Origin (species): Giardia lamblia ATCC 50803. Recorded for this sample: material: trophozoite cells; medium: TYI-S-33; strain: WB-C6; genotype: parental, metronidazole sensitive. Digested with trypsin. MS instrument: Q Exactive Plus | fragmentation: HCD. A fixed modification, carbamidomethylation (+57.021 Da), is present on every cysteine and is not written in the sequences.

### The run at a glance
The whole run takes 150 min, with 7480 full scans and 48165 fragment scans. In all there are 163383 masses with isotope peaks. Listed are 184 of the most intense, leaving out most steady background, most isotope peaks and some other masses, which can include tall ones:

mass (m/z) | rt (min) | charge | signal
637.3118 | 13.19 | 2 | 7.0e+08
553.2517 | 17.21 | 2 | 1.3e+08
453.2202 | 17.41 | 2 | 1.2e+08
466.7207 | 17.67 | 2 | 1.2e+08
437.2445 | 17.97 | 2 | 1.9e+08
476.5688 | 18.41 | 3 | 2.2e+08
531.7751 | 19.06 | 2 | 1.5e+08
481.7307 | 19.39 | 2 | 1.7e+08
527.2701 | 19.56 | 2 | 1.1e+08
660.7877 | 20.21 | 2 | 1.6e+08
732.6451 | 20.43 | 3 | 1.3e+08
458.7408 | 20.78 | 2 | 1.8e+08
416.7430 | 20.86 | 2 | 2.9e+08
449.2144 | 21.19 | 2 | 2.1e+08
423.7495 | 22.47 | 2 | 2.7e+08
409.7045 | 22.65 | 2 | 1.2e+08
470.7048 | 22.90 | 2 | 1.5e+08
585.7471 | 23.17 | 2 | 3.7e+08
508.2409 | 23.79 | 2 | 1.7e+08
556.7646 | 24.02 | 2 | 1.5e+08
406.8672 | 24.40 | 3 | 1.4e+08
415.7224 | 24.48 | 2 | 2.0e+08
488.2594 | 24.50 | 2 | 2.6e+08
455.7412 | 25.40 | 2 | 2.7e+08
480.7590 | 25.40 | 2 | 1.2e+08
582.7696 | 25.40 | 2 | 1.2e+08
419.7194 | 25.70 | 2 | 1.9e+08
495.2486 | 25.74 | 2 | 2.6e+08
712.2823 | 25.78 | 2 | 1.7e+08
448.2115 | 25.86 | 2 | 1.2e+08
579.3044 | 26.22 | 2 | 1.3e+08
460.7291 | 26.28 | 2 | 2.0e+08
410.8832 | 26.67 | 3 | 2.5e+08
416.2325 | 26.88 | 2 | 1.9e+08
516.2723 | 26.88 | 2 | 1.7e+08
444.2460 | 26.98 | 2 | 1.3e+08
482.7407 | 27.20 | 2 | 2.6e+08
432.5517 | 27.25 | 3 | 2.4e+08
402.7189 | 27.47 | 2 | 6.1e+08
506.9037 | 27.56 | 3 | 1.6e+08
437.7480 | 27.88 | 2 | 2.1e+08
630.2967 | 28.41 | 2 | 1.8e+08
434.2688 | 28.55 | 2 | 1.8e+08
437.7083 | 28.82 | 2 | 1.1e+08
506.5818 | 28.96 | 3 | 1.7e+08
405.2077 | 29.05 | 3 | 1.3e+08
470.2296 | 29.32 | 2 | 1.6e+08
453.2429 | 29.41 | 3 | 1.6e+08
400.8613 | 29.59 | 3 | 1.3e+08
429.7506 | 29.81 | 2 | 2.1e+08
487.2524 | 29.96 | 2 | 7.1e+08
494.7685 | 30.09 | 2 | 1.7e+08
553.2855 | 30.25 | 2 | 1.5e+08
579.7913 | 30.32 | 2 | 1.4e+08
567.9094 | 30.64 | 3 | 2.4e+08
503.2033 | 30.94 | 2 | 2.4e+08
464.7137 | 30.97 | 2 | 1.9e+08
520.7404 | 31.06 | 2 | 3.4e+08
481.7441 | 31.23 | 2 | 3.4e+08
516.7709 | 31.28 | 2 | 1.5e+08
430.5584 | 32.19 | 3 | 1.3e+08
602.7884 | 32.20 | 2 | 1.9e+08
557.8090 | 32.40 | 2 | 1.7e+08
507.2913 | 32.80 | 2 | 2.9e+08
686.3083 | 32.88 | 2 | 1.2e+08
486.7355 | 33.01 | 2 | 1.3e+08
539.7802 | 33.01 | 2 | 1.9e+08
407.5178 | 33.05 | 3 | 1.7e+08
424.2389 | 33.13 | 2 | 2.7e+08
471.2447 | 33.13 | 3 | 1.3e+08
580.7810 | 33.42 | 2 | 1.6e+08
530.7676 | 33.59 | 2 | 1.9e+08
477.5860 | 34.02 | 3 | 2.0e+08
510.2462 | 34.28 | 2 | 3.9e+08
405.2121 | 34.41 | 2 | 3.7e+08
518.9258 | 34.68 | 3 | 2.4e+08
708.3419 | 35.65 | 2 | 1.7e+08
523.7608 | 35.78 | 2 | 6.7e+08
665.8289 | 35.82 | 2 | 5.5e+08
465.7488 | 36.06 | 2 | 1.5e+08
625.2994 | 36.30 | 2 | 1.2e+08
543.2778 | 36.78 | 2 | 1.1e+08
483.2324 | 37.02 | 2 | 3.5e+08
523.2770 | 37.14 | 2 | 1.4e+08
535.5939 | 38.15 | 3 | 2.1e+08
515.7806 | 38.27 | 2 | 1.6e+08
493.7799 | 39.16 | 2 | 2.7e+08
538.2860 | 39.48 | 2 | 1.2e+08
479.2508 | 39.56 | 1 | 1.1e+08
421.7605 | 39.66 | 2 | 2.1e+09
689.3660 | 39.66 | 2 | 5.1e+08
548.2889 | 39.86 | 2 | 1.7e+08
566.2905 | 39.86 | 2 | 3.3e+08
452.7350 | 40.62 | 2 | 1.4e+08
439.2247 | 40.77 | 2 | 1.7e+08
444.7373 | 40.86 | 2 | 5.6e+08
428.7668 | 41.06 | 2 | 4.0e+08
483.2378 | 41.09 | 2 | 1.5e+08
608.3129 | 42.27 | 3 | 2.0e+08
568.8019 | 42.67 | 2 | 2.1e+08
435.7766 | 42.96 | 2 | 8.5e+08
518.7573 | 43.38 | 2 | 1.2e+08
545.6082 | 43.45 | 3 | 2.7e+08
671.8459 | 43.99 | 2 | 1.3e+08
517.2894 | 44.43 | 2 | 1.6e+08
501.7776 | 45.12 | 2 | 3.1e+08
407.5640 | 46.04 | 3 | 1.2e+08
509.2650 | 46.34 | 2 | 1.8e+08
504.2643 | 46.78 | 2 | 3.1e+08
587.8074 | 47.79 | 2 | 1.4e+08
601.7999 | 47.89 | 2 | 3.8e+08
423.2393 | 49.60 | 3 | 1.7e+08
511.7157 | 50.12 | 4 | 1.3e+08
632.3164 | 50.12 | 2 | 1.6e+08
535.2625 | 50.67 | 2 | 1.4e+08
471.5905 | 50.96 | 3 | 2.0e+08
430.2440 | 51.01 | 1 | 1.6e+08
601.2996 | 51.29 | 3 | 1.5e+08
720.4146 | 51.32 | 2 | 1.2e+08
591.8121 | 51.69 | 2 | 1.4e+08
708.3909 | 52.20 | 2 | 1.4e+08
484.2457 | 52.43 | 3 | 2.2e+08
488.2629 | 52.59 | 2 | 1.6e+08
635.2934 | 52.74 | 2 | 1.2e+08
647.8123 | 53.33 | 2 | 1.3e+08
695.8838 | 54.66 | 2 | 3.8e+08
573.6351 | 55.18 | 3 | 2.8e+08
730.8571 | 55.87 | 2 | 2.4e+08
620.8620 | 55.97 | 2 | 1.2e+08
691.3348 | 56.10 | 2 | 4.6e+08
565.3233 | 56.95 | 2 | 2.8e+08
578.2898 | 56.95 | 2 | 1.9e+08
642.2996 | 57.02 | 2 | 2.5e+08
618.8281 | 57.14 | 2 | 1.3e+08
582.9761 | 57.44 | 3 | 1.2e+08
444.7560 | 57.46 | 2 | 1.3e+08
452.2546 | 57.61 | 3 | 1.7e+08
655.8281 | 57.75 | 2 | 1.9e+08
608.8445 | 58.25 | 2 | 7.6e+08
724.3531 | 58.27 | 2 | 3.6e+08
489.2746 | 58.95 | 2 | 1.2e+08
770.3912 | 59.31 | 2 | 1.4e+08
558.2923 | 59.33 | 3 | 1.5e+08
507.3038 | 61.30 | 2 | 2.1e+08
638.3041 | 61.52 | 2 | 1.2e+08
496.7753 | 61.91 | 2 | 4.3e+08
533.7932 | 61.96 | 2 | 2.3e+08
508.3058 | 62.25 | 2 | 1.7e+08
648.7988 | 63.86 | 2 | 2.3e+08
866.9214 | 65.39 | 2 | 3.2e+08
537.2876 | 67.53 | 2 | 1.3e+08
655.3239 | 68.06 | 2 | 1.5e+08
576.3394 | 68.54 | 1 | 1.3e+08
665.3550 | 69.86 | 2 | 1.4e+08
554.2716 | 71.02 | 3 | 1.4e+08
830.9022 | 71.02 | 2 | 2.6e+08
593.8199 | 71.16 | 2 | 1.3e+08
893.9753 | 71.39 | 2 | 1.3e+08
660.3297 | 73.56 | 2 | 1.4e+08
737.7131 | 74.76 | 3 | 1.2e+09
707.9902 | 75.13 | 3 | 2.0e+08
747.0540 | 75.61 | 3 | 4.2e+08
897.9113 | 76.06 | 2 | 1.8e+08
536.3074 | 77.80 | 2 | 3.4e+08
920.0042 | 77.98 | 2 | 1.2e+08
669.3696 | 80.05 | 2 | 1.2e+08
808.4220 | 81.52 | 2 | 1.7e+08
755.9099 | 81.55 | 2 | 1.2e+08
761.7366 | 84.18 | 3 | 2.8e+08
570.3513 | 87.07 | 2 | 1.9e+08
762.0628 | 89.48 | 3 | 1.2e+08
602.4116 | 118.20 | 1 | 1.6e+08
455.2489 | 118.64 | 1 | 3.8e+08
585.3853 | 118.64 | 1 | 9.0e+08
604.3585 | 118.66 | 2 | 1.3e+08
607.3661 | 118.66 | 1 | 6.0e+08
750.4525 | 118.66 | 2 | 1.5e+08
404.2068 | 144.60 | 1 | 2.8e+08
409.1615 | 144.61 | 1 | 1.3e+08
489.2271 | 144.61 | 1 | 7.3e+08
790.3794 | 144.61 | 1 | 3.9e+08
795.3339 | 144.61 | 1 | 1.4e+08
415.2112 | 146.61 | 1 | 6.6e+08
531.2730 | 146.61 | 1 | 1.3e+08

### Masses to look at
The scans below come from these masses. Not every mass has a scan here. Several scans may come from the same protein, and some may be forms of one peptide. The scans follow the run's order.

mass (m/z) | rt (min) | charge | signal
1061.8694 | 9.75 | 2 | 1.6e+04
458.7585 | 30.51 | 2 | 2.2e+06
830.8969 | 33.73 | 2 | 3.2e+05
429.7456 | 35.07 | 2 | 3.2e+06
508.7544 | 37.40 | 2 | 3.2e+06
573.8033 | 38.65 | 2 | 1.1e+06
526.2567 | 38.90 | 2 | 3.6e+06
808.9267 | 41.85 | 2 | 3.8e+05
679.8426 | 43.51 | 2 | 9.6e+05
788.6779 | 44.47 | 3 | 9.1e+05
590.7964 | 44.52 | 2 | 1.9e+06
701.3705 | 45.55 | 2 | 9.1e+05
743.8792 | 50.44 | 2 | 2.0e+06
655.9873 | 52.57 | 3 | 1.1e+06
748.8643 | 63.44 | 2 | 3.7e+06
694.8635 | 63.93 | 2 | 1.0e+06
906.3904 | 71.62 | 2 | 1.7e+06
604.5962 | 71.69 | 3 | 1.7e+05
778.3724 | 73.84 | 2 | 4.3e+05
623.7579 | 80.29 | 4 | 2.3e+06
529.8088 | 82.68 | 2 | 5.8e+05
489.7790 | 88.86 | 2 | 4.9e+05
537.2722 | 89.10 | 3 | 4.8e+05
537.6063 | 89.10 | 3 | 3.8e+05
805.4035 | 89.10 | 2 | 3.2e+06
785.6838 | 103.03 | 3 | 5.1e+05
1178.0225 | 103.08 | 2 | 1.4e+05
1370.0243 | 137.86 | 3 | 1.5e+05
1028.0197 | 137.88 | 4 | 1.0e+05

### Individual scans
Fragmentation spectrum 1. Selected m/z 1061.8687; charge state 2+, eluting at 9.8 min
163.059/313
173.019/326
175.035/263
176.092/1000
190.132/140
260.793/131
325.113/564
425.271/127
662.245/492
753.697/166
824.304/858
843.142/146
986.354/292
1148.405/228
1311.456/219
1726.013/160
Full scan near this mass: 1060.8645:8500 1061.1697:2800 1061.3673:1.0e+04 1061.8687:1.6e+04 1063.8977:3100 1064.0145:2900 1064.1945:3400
Best hit: unidentified

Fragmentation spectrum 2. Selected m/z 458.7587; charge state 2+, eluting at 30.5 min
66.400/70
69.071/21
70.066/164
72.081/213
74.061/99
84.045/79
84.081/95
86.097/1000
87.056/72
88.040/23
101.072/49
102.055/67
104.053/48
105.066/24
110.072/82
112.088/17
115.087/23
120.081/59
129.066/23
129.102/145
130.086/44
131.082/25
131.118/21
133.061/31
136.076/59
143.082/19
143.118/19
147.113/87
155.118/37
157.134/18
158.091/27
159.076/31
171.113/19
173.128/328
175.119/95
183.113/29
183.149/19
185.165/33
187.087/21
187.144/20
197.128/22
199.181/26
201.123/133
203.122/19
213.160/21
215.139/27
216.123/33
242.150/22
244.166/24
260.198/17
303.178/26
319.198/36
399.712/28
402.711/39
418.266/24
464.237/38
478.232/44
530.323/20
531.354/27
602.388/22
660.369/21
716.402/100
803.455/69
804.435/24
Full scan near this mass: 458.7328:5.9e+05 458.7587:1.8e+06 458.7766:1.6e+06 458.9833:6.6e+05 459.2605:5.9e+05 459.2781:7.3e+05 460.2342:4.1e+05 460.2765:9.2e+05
Best hit: no confident match

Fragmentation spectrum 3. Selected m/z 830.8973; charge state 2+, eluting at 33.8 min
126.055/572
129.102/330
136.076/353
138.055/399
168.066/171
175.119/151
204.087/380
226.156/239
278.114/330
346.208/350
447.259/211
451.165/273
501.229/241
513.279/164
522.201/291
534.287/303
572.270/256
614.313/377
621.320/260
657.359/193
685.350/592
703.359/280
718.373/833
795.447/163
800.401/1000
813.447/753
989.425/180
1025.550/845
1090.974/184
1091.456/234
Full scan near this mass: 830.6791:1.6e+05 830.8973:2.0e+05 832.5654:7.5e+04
Best hit: [+42.0106]-MYNANPKPSQQGGAR, probability 90%
Protein: non-specific serine/threonine protein kinase (GL50803_0011311, A8BME4)
Annotated peaks:
800.401	y(8)
1025.550	y(10)
136.076	imm(Y)
522.201	b(4)
451.165	b(3)
513.279	y(10)(2+)
175.119	y(1)

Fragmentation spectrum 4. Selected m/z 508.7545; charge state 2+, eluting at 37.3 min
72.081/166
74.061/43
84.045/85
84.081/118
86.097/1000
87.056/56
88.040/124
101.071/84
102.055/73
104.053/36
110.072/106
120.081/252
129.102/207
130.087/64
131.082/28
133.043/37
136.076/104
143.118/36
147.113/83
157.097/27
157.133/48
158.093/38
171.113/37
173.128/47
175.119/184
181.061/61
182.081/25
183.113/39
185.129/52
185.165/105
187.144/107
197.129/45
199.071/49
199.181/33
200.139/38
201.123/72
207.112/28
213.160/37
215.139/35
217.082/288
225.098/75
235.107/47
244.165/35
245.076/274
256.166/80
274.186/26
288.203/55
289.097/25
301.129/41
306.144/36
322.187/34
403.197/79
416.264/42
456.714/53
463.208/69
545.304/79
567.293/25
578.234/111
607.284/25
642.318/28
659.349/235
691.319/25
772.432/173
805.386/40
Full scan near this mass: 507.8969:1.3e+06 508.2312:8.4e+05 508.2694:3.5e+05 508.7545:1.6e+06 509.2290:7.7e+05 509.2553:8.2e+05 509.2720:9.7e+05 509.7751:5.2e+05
Best hit: DELNEQLR, probability 99%
Protein: Uncharacterized protein (GL50803_004018, A0A644FAU9)
Annotated peaks:
86.097	imm(L/I)
217.082	a(2)
245.076	b(2)
659.349	y(5)
175.119	y(1)
772.432	y(6)
88.040	a(1)
84.045	imm(E-H2O)
101.071	imm(Q)
545.304	y(4)
102.055	imm(E)
87.056	imm(N)
288.203	y(2)
416.264	y(3)
158.093	y(1)-NH3
642.318	y(5)-NH3

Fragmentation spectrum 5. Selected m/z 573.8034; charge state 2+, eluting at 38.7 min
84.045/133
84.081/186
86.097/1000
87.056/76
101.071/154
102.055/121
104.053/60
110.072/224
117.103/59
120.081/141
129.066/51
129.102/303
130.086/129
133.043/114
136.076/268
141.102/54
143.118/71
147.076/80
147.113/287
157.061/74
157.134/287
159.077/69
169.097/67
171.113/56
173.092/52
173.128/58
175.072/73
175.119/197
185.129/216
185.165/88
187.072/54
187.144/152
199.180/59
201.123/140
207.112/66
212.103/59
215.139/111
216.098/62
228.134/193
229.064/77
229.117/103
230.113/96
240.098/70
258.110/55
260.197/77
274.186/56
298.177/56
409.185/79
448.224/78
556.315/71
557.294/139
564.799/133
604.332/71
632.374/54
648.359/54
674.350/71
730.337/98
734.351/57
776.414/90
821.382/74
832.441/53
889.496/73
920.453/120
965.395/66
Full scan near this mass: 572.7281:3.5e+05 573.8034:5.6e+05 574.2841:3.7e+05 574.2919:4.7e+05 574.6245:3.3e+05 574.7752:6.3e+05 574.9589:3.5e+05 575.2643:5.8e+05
Best hit: QELGASLATEK, probability 80%
Protein: Ankyrin repeat protein 3 (GL50803_006082, A8BR68), if the peptide is right
Annotated peaks:
86.097	imm(L/I)
129.102	y(1)-H2O
147.113	y(1)
84.081	imm(K-NH3)
101.071	a(1)
564.799	prec-H2O(2+)
84.045	imm(E-H2O)
130.086	y(1)-NH3
102.055	imm(E)
230.113	a(2)
776.414	y(8)
889.496	y(9)
240.098	b(2)-H2O
216.098	int(GAS)
258.110	b(2)
648.359	y(6)

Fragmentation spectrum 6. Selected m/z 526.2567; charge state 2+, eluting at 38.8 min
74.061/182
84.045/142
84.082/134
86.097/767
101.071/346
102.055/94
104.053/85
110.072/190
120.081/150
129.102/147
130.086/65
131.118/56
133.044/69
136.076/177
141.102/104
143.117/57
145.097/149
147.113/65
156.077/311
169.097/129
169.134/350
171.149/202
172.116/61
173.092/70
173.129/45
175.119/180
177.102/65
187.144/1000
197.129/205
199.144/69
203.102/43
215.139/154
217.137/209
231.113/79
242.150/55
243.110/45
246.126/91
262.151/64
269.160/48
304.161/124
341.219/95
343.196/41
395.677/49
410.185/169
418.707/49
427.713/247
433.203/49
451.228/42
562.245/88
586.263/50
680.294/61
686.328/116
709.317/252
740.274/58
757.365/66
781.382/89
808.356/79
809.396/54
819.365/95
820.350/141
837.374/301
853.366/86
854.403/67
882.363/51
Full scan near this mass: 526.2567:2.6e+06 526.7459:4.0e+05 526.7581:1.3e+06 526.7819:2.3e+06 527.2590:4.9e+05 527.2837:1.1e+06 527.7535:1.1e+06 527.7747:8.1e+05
Best hit: TIQFEEER, probability 99%
Protein: Uncharacterized protein (GL50803_004018, A0A644FAU9)
Annotated peaks:
187.144	a(2)
86.097	imm(L/I)
101.071	imm(Q)
837.374	y(6)
709.317	y(5)
197.129	b(2)-H2O
74.061	a(1)
175.119	y(1)
410.185	y(6)-H2O(2+)
215.139	b(2)
120.081	imm(F)
84.045	imm(E-H2O)
820.350	y(6)-NH3
304.161	y(2)
819.365	y(6)-H2O
102.055	imm(E)
562.245	y(4)
242.150	int(IQ)
433.203	y(3)
343.196	b(3)

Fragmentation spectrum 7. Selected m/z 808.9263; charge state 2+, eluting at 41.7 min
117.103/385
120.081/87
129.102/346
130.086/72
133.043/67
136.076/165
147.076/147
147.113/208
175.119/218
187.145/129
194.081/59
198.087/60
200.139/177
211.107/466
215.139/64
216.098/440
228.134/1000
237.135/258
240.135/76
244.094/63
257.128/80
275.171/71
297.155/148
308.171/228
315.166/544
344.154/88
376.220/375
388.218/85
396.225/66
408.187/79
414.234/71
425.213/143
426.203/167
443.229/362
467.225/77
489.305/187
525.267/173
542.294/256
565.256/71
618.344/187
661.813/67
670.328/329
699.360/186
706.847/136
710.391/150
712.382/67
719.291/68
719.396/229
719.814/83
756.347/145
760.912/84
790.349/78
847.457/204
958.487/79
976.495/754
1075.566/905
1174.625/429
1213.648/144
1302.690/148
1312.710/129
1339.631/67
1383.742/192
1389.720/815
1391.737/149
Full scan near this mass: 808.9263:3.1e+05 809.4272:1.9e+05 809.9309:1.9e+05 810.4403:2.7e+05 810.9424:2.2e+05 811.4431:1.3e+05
Best hit: VQSQVVEQTELTQK, probability 99%
Protein: Ankyrin repeat protein 3 (GL50803_006082, A8BR68)
Annotated peaks:
228.134	b(2)
1075.566	y(9)
1389.720	y(12)
976.495	y(8)
315.166	b(3)
211.107	b(2)-NH3
216.098	int(QS)
1174.625	y(10)
376.220	y(3)
443.229	b(4)
129.102	y(1)-H2O
542.294	b(5)
719.396	y(6)
147.113	y(1)
847.457	y(7)
489.305	y(4)
618.344	y(5)
200.139	a(2)
525.267	b(5)-NH3
426.203	b(4)-NH3
297.155	b(3)-H2O
1302.690	y(11)
425.213	b(4)-H2O
187.145	int(LT-CO)
344.154	int(QSQ)
958.487	y(8)-H2O
130.086	y(1)-NH3
414.234	int(SQVV)
275.171	y(2)
215.139	int(LT)
198.087	int(QS-H2O)

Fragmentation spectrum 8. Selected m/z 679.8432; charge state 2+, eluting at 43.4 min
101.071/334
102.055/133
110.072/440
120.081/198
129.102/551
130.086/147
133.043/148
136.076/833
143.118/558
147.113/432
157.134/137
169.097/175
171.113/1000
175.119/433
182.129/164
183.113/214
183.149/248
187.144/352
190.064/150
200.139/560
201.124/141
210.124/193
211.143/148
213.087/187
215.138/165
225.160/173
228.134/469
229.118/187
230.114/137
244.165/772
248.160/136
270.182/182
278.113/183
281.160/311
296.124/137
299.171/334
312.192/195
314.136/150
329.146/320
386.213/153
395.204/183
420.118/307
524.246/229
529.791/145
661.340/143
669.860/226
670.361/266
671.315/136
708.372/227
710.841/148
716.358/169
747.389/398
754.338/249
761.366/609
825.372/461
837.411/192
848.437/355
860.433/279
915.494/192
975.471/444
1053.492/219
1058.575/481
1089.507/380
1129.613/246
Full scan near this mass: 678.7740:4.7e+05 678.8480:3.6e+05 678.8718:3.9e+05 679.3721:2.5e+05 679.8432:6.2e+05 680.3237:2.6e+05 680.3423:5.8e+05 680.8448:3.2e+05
Best hit: VAVNDVSSDEVPK, probability 99%
Protein: Uncharacterized protein (GL50803_00137712, A8BBV7)
Annotated peaks:
171.113	b(2)
244.165	y(2)
761.366	y(7)
143.118	a(2)
129.102	y(1)-H2O
975.471	y(9)
147.113	y(1)
1089.507	y(10)
329.146	int(VND)
860.433	y(8)
270.182	b(3)
130.086	y(1)-NH3
102.055	imm(E)
Apparently also in the isolation window: QVAPITPDTSVTK (2+), giving b(2) 228.134, y(2) 248.160, b(3) 299.171, y(7) 747.389, y(8) 848.437, y(10) 1058.575, y(11) 1129.613

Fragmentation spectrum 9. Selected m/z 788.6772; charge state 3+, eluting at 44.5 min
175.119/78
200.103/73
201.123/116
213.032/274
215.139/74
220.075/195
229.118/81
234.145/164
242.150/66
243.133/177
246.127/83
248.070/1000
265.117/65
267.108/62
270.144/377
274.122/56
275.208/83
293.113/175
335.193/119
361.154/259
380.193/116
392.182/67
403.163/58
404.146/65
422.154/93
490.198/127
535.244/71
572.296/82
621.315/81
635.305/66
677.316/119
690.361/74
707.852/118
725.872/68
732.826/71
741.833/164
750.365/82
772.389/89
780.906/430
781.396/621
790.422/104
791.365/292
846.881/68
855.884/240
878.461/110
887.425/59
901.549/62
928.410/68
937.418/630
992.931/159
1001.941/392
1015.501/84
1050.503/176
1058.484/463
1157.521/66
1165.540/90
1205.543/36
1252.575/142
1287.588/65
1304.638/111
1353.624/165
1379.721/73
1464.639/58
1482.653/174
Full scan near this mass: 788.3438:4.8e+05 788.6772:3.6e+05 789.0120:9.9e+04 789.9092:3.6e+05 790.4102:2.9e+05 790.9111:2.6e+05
Best hit: SCLEYEVETSDGDKETNATSK via the M+1 peak, probability 99%
Protein: Uncharacterized protein (GL50803_00137712, A8BBV7)
Annotated peaks:
248.070	b(2)
937.418	y(17)(2+)
1058.484	y(19)(2+)
1001.941	y(18)(2+)
791.365	y(15)(2+)
361.154	b(3)
855.884	y(16)(2+)
220.075	a(2)
243.133	int(LE)
1050.503	y(10)
293.113	int(EY)
1482.653	y(14)
1353.624	y(13)
234.145	y(2)
741.833	y(14)(2+)
992.931	y(18)-H2O(2+)
1252.575	y(12)
490.198	b(4)
677.316	y(13)(2+)
335.193	y(3)
201.123	int(EV-CO)
878.461	y(8)
422.154	int(EYE)
1165.540	y(11)
246.127	int(CL-CO)
750.365	y(7)
621.315	y(6)
229.118	int(EV)
215.139	int(LE-CO)
535.244	int(LEYE)
732.826	y(14)-H2O(2+)
846.881	y(16)-H2O(2+)
928.410	y(17)-H2O(2+)
392.182	int(YEV)
265.117	int(EY-CO)
404.146	int(EYE-H2O)
403.163	int(CLE)
1464.639	y(14)-H2O
274.122	int(CL)

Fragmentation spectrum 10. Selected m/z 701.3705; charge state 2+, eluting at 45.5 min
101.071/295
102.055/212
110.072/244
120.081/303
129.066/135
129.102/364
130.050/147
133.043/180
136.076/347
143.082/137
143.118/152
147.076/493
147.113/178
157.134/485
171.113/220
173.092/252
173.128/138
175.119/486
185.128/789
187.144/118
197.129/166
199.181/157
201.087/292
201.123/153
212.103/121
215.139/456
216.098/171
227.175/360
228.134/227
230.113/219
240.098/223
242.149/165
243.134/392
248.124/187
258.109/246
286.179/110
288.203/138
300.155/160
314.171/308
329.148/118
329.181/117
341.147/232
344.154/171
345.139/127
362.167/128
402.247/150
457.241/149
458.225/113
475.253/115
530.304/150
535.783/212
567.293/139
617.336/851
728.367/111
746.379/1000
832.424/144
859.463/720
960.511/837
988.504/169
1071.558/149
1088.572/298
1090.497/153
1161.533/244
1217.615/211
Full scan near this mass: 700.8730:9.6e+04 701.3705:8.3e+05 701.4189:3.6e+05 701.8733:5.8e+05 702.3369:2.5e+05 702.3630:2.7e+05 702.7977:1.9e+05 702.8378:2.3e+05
Best hit: LAEQTLESQNLR, probability 99%
Protein: Ankyrin repeat protein 3 (GL50803_006082, A8BR68)
Annotated peaks:
746.379	y(6)
617.336	y(5)
960.511	y(8)
185.128	b(2)
859.463	y(7)
175.119	y(1)
157.134	a(2)
215.139	int(TL)
243.134	int(LE)
314.171	b(3)
1088.572	y(9)
101.071	imm(Q)
201.087	int(AE)
173.092	int(AE-CO)
258.109	int(EQ)
228.134	int(NL)
240.098	int(EQ-H2O)
230.113	int(QT)
102.055	imm(E)
535.783	y(9)-H2O(2+)
1217.615	y(10)
216.098	int(SQ)
197.129	int(TL-H2O)
402.247	y(3)
530.304	y(4)
288.203	y(2)
345.139	int(ESQ)
212.103	int(QT-H2O)
329.148	int(AEQ)
187.144	int(TL-CO)
458.225	int(LESQ)
728.367	y(6)-H2O
286.179	a(3)

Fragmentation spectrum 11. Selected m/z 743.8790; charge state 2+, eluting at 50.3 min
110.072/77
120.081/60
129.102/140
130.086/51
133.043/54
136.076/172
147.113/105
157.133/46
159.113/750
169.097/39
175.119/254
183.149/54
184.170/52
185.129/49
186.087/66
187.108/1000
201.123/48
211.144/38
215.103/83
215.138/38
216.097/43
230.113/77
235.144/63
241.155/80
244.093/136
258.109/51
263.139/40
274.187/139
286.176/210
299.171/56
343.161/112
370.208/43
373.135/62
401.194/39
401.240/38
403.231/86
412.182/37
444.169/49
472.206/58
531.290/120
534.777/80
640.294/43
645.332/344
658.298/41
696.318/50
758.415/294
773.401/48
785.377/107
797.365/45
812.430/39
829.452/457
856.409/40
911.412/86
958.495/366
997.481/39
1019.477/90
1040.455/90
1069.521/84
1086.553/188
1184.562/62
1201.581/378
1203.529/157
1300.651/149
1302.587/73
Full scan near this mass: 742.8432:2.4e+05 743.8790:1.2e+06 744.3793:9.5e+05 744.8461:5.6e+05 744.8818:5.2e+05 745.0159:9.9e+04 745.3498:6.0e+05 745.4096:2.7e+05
Best hit: SVVDQEALNQEVR, probability 99%
Protein: Uncharacterized protein (GL50803_004018, A0A644FAU9)
Annotated peaks:
187.108	b(2)
159.113	a(2)
829.452	y(7)
1201.581	y(10)
958.495	y(8)
645.332	y(5)
758.415	y(6)
175.119	y(1)
286.176	b(3)
1086.553	y(9)
1300.651	y(11)
274.187	y(2)
244.093	int(DQ)
531.290	y(4)
343.161	int(VDQ)
403.231	y(3)
1069.521	y(9)-NH3
215.103	int(VD)
534.777	y(9)-H2O(2+)
230.113	int(QE-CO)
373.135	int(DQE)
1184.562	y(10)-NH3
472.206	int(VDQE)
258.109	int(QE)
640.294	b(6)-H2O
216.097	int(DQ-CO)
658.298	b(6)
169.097	b(2)-H2O
812.430	y(7)-NH3
Apparently also in the isolation window: ALNAVYAPPSEAER (2+), giving b(2) 185.129, b(3) 299.171, b(4) 370.208, y(7) 785.377, y(9) 1019.477

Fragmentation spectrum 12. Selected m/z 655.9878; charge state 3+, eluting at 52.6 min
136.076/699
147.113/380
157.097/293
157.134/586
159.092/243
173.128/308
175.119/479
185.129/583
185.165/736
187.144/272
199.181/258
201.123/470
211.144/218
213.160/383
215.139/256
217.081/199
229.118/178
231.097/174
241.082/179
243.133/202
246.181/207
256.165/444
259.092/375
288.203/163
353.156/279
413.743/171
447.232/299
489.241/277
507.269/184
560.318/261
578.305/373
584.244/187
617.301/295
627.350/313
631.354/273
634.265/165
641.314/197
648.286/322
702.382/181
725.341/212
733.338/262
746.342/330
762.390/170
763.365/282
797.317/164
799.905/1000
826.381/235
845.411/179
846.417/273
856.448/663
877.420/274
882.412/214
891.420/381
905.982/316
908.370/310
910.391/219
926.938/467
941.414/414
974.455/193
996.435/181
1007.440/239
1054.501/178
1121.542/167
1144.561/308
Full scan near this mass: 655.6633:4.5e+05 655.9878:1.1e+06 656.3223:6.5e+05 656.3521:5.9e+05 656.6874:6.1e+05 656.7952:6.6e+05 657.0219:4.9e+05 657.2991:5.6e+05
Best hit: IAELEEHGLEVEQGQER, probability 99%
Protein: Ankyrin repeat protein 3 (GL50803_006082, A8BR68)
Annotated peaks:
157.134	a(2)
185.129	b(2)
175.119	y(1)
926.938	y(16)(2+)
891.420	y(15)(2+)
746.342	y(6)
1144.561	y(10)
617.301	y(5)
489.241	y(4)
882.412	y(15)-H2O(2+)
641.314	y(11)(2+)
974.455	y(8)
845.411	y(7)
1121.542	b(10)

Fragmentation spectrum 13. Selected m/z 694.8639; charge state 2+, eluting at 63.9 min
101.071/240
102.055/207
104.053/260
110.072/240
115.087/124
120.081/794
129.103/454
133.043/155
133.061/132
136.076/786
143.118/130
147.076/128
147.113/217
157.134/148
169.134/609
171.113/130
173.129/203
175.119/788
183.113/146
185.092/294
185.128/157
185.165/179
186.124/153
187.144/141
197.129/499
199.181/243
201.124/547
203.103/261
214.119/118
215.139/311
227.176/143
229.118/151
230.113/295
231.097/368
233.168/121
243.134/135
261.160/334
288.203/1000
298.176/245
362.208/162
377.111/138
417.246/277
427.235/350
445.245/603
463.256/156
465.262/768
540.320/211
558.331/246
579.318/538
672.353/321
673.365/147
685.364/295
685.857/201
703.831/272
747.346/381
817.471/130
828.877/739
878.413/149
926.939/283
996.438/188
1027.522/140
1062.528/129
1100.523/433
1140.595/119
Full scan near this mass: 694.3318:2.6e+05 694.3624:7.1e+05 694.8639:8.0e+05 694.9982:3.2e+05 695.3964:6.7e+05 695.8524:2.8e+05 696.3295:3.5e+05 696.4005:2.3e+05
Best hit: TELDNIREELR via the M+1 peak, probability 85%
Annotated peaks:
288.203	y(2)
175.119	y(1)
465.262	y(7)(2+)
579.318	y(9)(2+)
1100.523	b(9)
231.097	b(2)
685.364	prec-H2O(2+)
417.246	y(3)
203.103	a(2)
102.055	imm(E)
1027.522	y(8)-NH3
1140.595	y(9)-NH3

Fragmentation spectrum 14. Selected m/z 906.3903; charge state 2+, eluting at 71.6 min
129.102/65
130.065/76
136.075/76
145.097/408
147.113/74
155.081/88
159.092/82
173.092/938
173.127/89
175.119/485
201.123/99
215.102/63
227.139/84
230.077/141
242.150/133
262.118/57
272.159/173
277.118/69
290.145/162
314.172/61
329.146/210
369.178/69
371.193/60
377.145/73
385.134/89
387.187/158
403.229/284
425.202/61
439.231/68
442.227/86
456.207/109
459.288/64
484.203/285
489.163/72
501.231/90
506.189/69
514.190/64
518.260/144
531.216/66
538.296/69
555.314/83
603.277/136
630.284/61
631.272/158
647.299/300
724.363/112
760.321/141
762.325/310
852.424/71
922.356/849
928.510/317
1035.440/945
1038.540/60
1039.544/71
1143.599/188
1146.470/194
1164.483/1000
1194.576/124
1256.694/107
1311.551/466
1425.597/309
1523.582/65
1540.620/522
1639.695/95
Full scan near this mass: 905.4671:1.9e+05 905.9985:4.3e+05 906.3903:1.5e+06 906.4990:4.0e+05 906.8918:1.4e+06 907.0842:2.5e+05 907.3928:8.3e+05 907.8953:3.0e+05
Best hit: TAVDNFELCDEDIDR, probability 99%
Protein: Uncharacterized protein (GL50803_004018, A0A644FAU9)
Annotated peaks:
1164.483	y(9)
1035.440	y(8)
173.092	b(2)
922.356	y(7)
1540.620	y(12)
175.119	y(1)
1311.551	y(10)
145.097	a(2)
762.325	y(6)
1425.597	y(11)
647.299	y(5)
484.203	b(5)-NH3
403.229	y(3)
329.146	int(VDN)
1146.470	y(9)-H2O
272.159	b(3)
290.145	y(2)
387.187	b(4)
631.272	b(6)-NH3
518.260	y(4)
760.321	b(7)-NH3
230.077	int(DN)
1639.695	y(13)
501.231	b(5)
155.081	b(2)-H2O
377.145	int(DNF)
506.189	int(DNFE)
277.118	int(FE)
369.178	b(4)-H2O
1523.582	y(12)-NH3
215.102	int(VD)
630.284	b(6)-H2O
262.118	int(NF)

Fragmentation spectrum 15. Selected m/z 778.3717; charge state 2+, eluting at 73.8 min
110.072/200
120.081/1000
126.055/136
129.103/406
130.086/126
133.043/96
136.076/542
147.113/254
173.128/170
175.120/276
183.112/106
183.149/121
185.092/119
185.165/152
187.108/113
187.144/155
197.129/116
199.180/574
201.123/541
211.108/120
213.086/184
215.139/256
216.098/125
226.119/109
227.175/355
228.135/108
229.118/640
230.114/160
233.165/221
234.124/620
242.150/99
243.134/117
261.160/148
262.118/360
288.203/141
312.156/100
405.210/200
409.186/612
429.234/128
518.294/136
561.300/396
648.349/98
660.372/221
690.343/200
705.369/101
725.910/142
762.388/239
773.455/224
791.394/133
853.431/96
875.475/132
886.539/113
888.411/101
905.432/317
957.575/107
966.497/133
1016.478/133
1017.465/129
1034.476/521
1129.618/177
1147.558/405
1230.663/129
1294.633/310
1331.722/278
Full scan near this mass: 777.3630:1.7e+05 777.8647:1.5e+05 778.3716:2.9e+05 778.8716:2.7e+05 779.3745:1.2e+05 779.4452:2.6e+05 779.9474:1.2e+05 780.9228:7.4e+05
Best hit: NFFIENTGDTELR, probability 99%
Protein: Uncharacterized protein (GL50803_00137712, A8BBV7)
Annotated peaks:
120.081	imm(F)
234.124	a(2)
409.186	b(3)
1034.476	y(9)
1147.558	y(10)
262.118	b(2)
905.432	y(8)
1294.633	y(11)
175.120	y(1)
690.343	y(6)
288.203	y(2)
518.294	y(4)
1016.478	y(9)-H2O
791.394	y(7)
888.411	y(8)-NH3

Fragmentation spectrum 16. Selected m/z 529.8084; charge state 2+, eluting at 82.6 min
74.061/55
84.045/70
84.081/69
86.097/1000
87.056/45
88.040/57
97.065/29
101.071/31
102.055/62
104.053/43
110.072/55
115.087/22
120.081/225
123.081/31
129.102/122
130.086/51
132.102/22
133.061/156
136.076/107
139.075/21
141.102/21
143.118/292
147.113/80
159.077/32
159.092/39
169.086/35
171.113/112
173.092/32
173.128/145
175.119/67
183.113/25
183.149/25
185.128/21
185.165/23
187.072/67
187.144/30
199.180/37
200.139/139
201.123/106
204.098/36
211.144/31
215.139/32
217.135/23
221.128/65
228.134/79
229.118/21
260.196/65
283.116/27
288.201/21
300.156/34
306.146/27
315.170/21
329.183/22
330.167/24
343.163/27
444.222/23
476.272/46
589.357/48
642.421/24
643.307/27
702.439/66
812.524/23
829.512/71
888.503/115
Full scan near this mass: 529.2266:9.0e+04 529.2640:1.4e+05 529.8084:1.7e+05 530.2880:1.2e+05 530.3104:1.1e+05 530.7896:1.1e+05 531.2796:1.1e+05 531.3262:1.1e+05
Best hit: GLGELITDLK, probability 99%
Protein: Ankyrin repeat protein 3 (GL50803_006082, A8BR68)
Annotated peaks:
86.097	imm(L/I)
143.118	a(2)
200.139	a(3)
129.102	y(1)-H2O
888.503	y(8)
171.113	b(2)
201.123	int(DL-CO)
147.113	y(1)
228.134	b(3)
84.045	imm(E-H2O)
84.081	imm(K-NH3)
187.072	int(GE)
702.439	y(6)
260.196	y(2)
102.055	imm(E)
88.040	imm(D)
74.061	imm(T)
130.086	y(1)-NH3
589.357	y(5)
476.272	y(4)
300.156	int(LGE)
159.077	int(GE-CO)
215.139	int(IT)
187.144	int(IT-CO)
330.167	int(ITD)
229.118	int(DL)

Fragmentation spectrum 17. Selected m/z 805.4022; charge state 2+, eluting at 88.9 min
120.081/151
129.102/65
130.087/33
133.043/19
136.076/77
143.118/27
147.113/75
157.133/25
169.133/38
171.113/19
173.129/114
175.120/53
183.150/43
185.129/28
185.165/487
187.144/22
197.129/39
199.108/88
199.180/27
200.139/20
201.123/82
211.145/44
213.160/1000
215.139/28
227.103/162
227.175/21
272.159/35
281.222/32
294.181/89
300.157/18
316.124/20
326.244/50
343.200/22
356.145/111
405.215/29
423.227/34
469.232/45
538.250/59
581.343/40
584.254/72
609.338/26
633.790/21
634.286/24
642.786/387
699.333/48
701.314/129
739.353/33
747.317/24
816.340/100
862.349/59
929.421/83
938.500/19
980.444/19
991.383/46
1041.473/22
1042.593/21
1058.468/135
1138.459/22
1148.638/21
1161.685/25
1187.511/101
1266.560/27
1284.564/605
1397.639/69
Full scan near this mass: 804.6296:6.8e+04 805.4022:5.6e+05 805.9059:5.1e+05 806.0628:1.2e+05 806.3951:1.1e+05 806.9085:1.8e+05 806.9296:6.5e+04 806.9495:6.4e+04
Best hit: IVIPEELDYDEFK, probability 99%
Protein: Dynein light chain (GL50803_007578, A8BSJ2)
Annotated peaks:
213.160	b(2)
1284.564	y(10)
185.165	a(2)
642.786	y(10)(2+)
227.103	int(PE)
120.081	imm(F)
1058.468	y(8)
701.314	y(5)
356.145	int(PEE)
1187.511	y(9)
816.340	y(6)
294.181	y(2)
199.108	int(PE-CO)
929.421	y(7)
136.076	imm(Y)
147.113	y(1)
584.254	int(PEELD)
1397.639	y(11)
129.102	y(1)-H2O
538.250	y(4)
326.244	b(3)
699.333	y(11)(2+)
469.232	int(IPEE)
211.145	int(IP)
183.150	int(IP-CO)
423.227	y(3)
130.087	y(1)-NH3
405.215	y(3)-H2O
1266.560	y(10)-H2O
747.317	int(PEELDY)

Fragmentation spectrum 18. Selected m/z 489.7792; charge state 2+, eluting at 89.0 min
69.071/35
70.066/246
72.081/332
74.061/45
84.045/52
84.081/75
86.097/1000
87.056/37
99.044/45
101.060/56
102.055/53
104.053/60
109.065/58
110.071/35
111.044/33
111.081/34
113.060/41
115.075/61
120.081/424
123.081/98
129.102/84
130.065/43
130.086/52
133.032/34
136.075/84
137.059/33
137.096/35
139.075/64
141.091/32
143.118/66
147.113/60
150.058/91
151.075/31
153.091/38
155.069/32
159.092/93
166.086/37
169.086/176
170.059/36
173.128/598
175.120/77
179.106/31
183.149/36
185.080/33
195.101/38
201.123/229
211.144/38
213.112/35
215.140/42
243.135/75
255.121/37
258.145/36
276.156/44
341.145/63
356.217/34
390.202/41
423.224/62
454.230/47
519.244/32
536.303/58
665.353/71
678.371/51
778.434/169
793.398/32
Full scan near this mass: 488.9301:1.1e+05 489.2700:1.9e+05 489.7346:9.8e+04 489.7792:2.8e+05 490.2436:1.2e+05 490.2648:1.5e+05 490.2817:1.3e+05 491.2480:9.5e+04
Best hit: SLLELFEK, probability 99%
Protein: Uncharacterized protein (GL50803_00137712, A8BBV7)
Annotated peaks:
86.097	imm(L/I)
173.128	a(2)
120.081	imm(F)
201.123	b(2)
778.434	y(6)
129.102	y(1)-H2O
84.081	imm(K-NH3)
243.135	int(LE)
665.353	y(5)
423.224	y(3)
147.113	y(1)
536.303	y(4)
102.055	imm(E)
84.045	imm(E-H2O)
130.086	y(1)-NH3
276.156	y(2)
215.140	int(LE-CO)
390.202	int(ELF)
258.145	y(2)-H2O
356.217	int(LLE)
519.244	int(ELFE)

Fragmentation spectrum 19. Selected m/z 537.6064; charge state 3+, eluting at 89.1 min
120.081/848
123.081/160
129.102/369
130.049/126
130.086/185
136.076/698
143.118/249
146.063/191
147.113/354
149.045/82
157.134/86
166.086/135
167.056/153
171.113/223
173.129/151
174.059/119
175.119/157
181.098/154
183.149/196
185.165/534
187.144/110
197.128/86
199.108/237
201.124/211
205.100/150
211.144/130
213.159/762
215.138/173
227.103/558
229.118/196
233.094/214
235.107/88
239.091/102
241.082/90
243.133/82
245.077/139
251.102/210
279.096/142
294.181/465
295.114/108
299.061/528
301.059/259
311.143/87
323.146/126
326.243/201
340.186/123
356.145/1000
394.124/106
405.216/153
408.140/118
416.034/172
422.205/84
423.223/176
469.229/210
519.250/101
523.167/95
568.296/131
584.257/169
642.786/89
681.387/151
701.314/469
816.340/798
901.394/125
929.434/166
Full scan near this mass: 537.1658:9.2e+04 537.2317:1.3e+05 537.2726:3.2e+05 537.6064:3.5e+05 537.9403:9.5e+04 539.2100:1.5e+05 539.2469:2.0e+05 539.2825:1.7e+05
Best hit: IVIPEELDYDEFK via the M+1 peak, probability 99%
Protein: Dynein light chain (GL50803_007578, A8BSJ2)
Annotated peaks:
356.145	int(PEE)
120.081	imm(F)
816.340	y(6)
213.159	b(2)
136.076	imm(Y)
227.103	int(PE)
185.165	a(2)
701.314	y(5)
294.181	y(2)
129.102	y(1)-H2O
147.113	y(1)
199.108	int(PE-CO)
201.124	int(LD-CO)
251.102	int(DY-CO)
469.229	int(IPEE)
326.243	b(3)
229.118	int(LD)
183.149	int(IP-CO)
130.086	y(1)-NH3
423.223	y(3)
215.138	int(EL-CO)
584.257	int(PEELD)
405.216	y(3)-H2O
681.387	b(6)
279.096	int(DY)
245.077	int(DE)
211.144	int(IP)
340.186	int(IPE)
408.140	int(YDE)
394.124	int(DYD)
523.167	int(DYDE)
642.786	y(10)(2+)
243.133	int(EL)

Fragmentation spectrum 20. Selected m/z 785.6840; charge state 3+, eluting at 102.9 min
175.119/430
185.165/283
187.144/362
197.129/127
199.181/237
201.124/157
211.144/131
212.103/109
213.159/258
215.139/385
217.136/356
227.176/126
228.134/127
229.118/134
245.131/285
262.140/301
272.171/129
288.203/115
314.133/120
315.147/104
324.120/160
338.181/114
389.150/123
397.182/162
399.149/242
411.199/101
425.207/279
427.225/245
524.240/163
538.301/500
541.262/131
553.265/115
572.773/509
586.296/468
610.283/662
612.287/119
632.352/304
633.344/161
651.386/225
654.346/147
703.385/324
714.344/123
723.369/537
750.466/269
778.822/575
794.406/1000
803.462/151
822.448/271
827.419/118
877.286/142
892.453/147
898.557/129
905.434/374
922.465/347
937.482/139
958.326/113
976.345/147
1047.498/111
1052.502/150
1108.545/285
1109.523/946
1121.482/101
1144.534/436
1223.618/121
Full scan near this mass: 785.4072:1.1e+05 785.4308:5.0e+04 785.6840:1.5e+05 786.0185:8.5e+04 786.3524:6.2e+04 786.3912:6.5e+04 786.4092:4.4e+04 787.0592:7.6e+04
Best hit: GSGSDDDQDVLSAWQALGGAYDK, probability 90%
Protein: Dynein light chain (GL50803_007578, A8BSJ2)
Annotated peaks:
794.406	y(8)
610.283	y(6)
723.369	y(7)
905.434	y(9)-NH3
922.465	y(9)
262.140	y(2)
1108.545	y(10)
425.207	y(3)
976.345	b(10)
877.286	b(9)
228.134	int(LGG)
553.265	y(5)
958.326	b(10)-H2O

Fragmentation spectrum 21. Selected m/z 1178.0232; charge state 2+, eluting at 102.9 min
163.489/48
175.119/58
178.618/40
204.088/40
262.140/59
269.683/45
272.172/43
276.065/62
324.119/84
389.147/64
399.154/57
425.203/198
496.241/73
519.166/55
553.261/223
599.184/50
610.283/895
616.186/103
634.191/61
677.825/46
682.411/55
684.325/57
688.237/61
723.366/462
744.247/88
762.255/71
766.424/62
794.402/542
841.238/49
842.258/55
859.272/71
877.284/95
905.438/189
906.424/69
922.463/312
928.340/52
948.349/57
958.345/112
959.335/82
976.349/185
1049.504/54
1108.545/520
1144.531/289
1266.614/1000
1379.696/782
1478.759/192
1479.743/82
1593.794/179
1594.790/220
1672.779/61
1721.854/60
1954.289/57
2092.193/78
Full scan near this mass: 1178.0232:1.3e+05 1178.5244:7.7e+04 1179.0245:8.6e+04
The same neutral mass as scan 20, in a different charge state and at about the same time. Shared peaks include scan 20's y(2), y(3), y(5), y(6), y(7), y(8), y(9) and y(10).
Best hit: GSGSDDDQDVLSAWQALGGAYDK, probability 99%
Protein: Dynein light chain (GL50803_007578, A8BSJ2)
Annotated peaks:
1266.614	y(12)
610.283	y(6)
1379.696	y(13)
794.402	y(8)
1108.545	y(10)
723.366	y(7)
922.463	y(9)
553.261	y(5)
1594.790	y(15)+i
425.203	y(3)
1478.759	y(14)
905.438	y(9)-NH3
976.349	b(10)
1593.794	y(15)
958.345	b(10)-H2O
616.186	b(7)-H2O
877.284	b(9)
744.247	b(8)-H2O
496.241	y(4)
859.272	b(9)-H2O
762.255	b(8)
634.191	b(7)
1721.854	y(16)
262.140	y(2)
948.349	a(10)
519.166	b(6)

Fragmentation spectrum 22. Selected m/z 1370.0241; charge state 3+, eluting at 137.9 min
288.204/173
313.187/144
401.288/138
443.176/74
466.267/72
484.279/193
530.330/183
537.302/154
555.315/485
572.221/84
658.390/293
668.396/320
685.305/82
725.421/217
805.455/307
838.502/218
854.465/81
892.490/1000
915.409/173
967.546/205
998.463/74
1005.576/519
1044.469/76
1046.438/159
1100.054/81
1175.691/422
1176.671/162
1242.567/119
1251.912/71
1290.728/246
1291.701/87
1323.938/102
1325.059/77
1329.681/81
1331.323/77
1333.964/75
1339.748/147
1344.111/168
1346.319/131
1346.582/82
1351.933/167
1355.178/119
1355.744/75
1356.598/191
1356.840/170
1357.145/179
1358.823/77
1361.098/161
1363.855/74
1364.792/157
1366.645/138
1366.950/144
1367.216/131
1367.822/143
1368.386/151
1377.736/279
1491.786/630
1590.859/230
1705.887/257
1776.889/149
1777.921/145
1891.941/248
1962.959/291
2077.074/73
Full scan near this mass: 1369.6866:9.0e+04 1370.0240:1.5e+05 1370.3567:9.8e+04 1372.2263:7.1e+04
Best hit: EILQAIGLEPTDEELFTMIADADVNSDGLLSFQELLR via the M+2 peak, probability 99%
Protein: Dynein light chain (GL50803_007578, A8BSJ2)
Annotated peaks:
892.490	y(7)
1491.786	y(13)
1005.576	y(8)
555.315	b(5)
1175.691	y(10)
668.396	b(6)
805.455	y(6)
658.390	y(5)
1962.959	y(18)
1377.736	y(12)
1705.887	y(15)
1891.941	y(17)
1590.859	y(14)
838.502	b(8)
725.421	b(7)
967.546	b(9)
484.279	b(4)
530.330	y(4)
288.204	y(2)
537.302	b(5)-H2O
1776.889	y(16)
313.187	int(LQA)
401.288	y(3)
572.221	int(PTDEE)
685.305	int(PTDEEL)
443.176	int(EPTD)
466.267	b(4)-H2O

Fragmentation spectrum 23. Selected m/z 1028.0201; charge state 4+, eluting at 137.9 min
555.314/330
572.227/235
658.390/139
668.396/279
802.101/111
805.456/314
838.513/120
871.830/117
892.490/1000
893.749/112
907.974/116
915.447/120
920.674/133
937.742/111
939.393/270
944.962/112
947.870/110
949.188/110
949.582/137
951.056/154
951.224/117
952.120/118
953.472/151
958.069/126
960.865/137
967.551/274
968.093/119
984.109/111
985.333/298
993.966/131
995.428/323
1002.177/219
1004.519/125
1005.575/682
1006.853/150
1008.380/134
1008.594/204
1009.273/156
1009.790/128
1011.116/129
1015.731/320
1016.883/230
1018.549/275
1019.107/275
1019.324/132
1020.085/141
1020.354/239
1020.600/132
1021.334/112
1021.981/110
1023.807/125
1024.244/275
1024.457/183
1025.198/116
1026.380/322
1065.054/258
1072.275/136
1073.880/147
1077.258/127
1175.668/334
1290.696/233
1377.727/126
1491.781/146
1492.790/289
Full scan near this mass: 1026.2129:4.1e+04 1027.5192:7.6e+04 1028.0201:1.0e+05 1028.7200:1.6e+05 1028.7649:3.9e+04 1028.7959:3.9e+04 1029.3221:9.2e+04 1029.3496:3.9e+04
Best hit: EILQAIGLEPTDEELFTMIADADVNSDGLLSFQELLR via the M+3 peak, probability 90%
Protein: Dynein light chain (GL50803_007578, A8BSJ2)
Annotated peaks:
892.490	y(7)
1005.575	y(8)
1175.668	y(10)
555.314	b(5)
805.456	y(6)
1492.790	y(13)+i
668.396	b(6)
967.551	b(9)
1290.696	y(11)
1491.781	y(13)
658.390	y(5)
1377.727	y(12)
838.513	b(8)

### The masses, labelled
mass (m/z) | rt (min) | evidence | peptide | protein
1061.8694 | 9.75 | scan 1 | unassigned | -
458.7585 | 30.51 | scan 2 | unassigned | -
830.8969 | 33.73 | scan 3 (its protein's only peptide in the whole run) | [+42.0106]-MYNANPKPSQQGGAR | non-specific serine/threonine protein kinase (A8BME4) (rests on one peptide)
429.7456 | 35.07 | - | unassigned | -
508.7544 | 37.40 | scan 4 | DELNEQLR | Uncharacterized protein (A0A644FAU9)
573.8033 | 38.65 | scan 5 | QELGASLATEK (uncertain) | Ankyrin repeat protein 3 (A8BR68), if the peptide is right
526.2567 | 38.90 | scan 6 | TIQFEEER | Uncharacterized protein (A0A644FAU9)
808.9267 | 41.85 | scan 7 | VQSQVVEQTELTQK | Ankyrin repeat protein 3 (A8BR68)
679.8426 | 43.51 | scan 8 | VAVNDVSSDEVPK | Uncharacterized protein (A8BBV7)
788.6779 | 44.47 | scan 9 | SCLEYEVETSDGDKETNATSK via the M+1 peak | Uncharacterized protein (A8BBV7)
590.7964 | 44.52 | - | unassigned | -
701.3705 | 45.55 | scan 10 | LAEQTLESQNLR | Ankyrin repeat protein 3 (A8BR68)
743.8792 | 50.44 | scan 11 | SVVDQEALNQEVR | Uncharacterized protein (A0A644FAU9)
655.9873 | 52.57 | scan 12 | IAELEEHGLEVEQGQER | Ankyrin repeat protein 3 (A8BR68)
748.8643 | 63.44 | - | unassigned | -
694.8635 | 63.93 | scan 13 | TELDNIREELR via the M+1 peak | -
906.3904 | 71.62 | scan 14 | TAVDNFELCDEDIDR | Uncharacterized protein (A0A644FAU9)
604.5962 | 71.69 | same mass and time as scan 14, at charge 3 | TAVDNFELCDEDIDR | Uncharacterized protein (A0A644FAU9)
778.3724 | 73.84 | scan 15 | NFFIENTGDTELR | Uncharacterized protein (A8BBV7)
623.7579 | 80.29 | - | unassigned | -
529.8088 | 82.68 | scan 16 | GLGELITDLK | Ankyrin repeat protein 3 (A8BR68)
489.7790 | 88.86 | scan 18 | SLLELFEK | Uncharacterized protein (A8BBV7)
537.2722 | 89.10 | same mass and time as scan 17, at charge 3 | IVIPEELDYDEFK | Dynein light chain (A8BSJ2)
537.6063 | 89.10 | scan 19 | IVIPEELDYDEFK via the M+1 peak | Dynein light chain (A8BSJ2)
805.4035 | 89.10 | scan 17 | IVIPEELDYDEFK | Dynein light chain (A8BSJ2)
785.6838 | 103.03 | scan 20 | GSGSDDDQDVLSAWQALGGAYDK | Dynein light chain (A8BSJ2)
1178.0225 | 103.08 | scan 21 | GSGSDDDQDVLSAWQALGGAYDK | Dynein light chain (A8BSJ2)
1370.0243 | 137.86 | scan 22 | EILQAIGLEPTDEELFTMIADADVNSDGLLSFQELLR via the M+2 peak | Dynein light chain (A8BSJ2)
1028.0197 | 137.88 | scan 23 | EILQAIGLEPTDEELFTMIADADVNSDGLLSFQELLR via the M+3 peak | Dynein light chain (A8BSJ2)

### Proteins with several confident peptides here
- Scans 4, 6, 11 and 14: 4 peptides of Uncharacterized protein (GL50803_004018, A0A644FAU9). These scans cover residues 276-288, 374-381, 436-443 and 514-528 of its 578 residues.
- Scans 7, 10, 12 and 16: 4 peptides of Ankyrin repeat protein 3 (GL50803_006082, A8BR68). These scans cover residues 735-746, 815-828, 1227-1236 and 1470-1486 of its 2658 residues. Scan 5 may belong here too.
- Scans 8, 9, 15 and 18: 4 peptides of Uncharacterized protein (GL50803_00137712, A8BBV7). These scans cover residues 5473-5493, 5708-5720, 5836-5848 and 5862-5869 of its 6458 residues.
- Scans 17, 19, 20, 21, 22 and 23: 3 peptides of Dynein light chain (GL50803_007578, A8BSJ2). These scans cover residues 31-67, 76-98 and 143-155 of its 170 residues.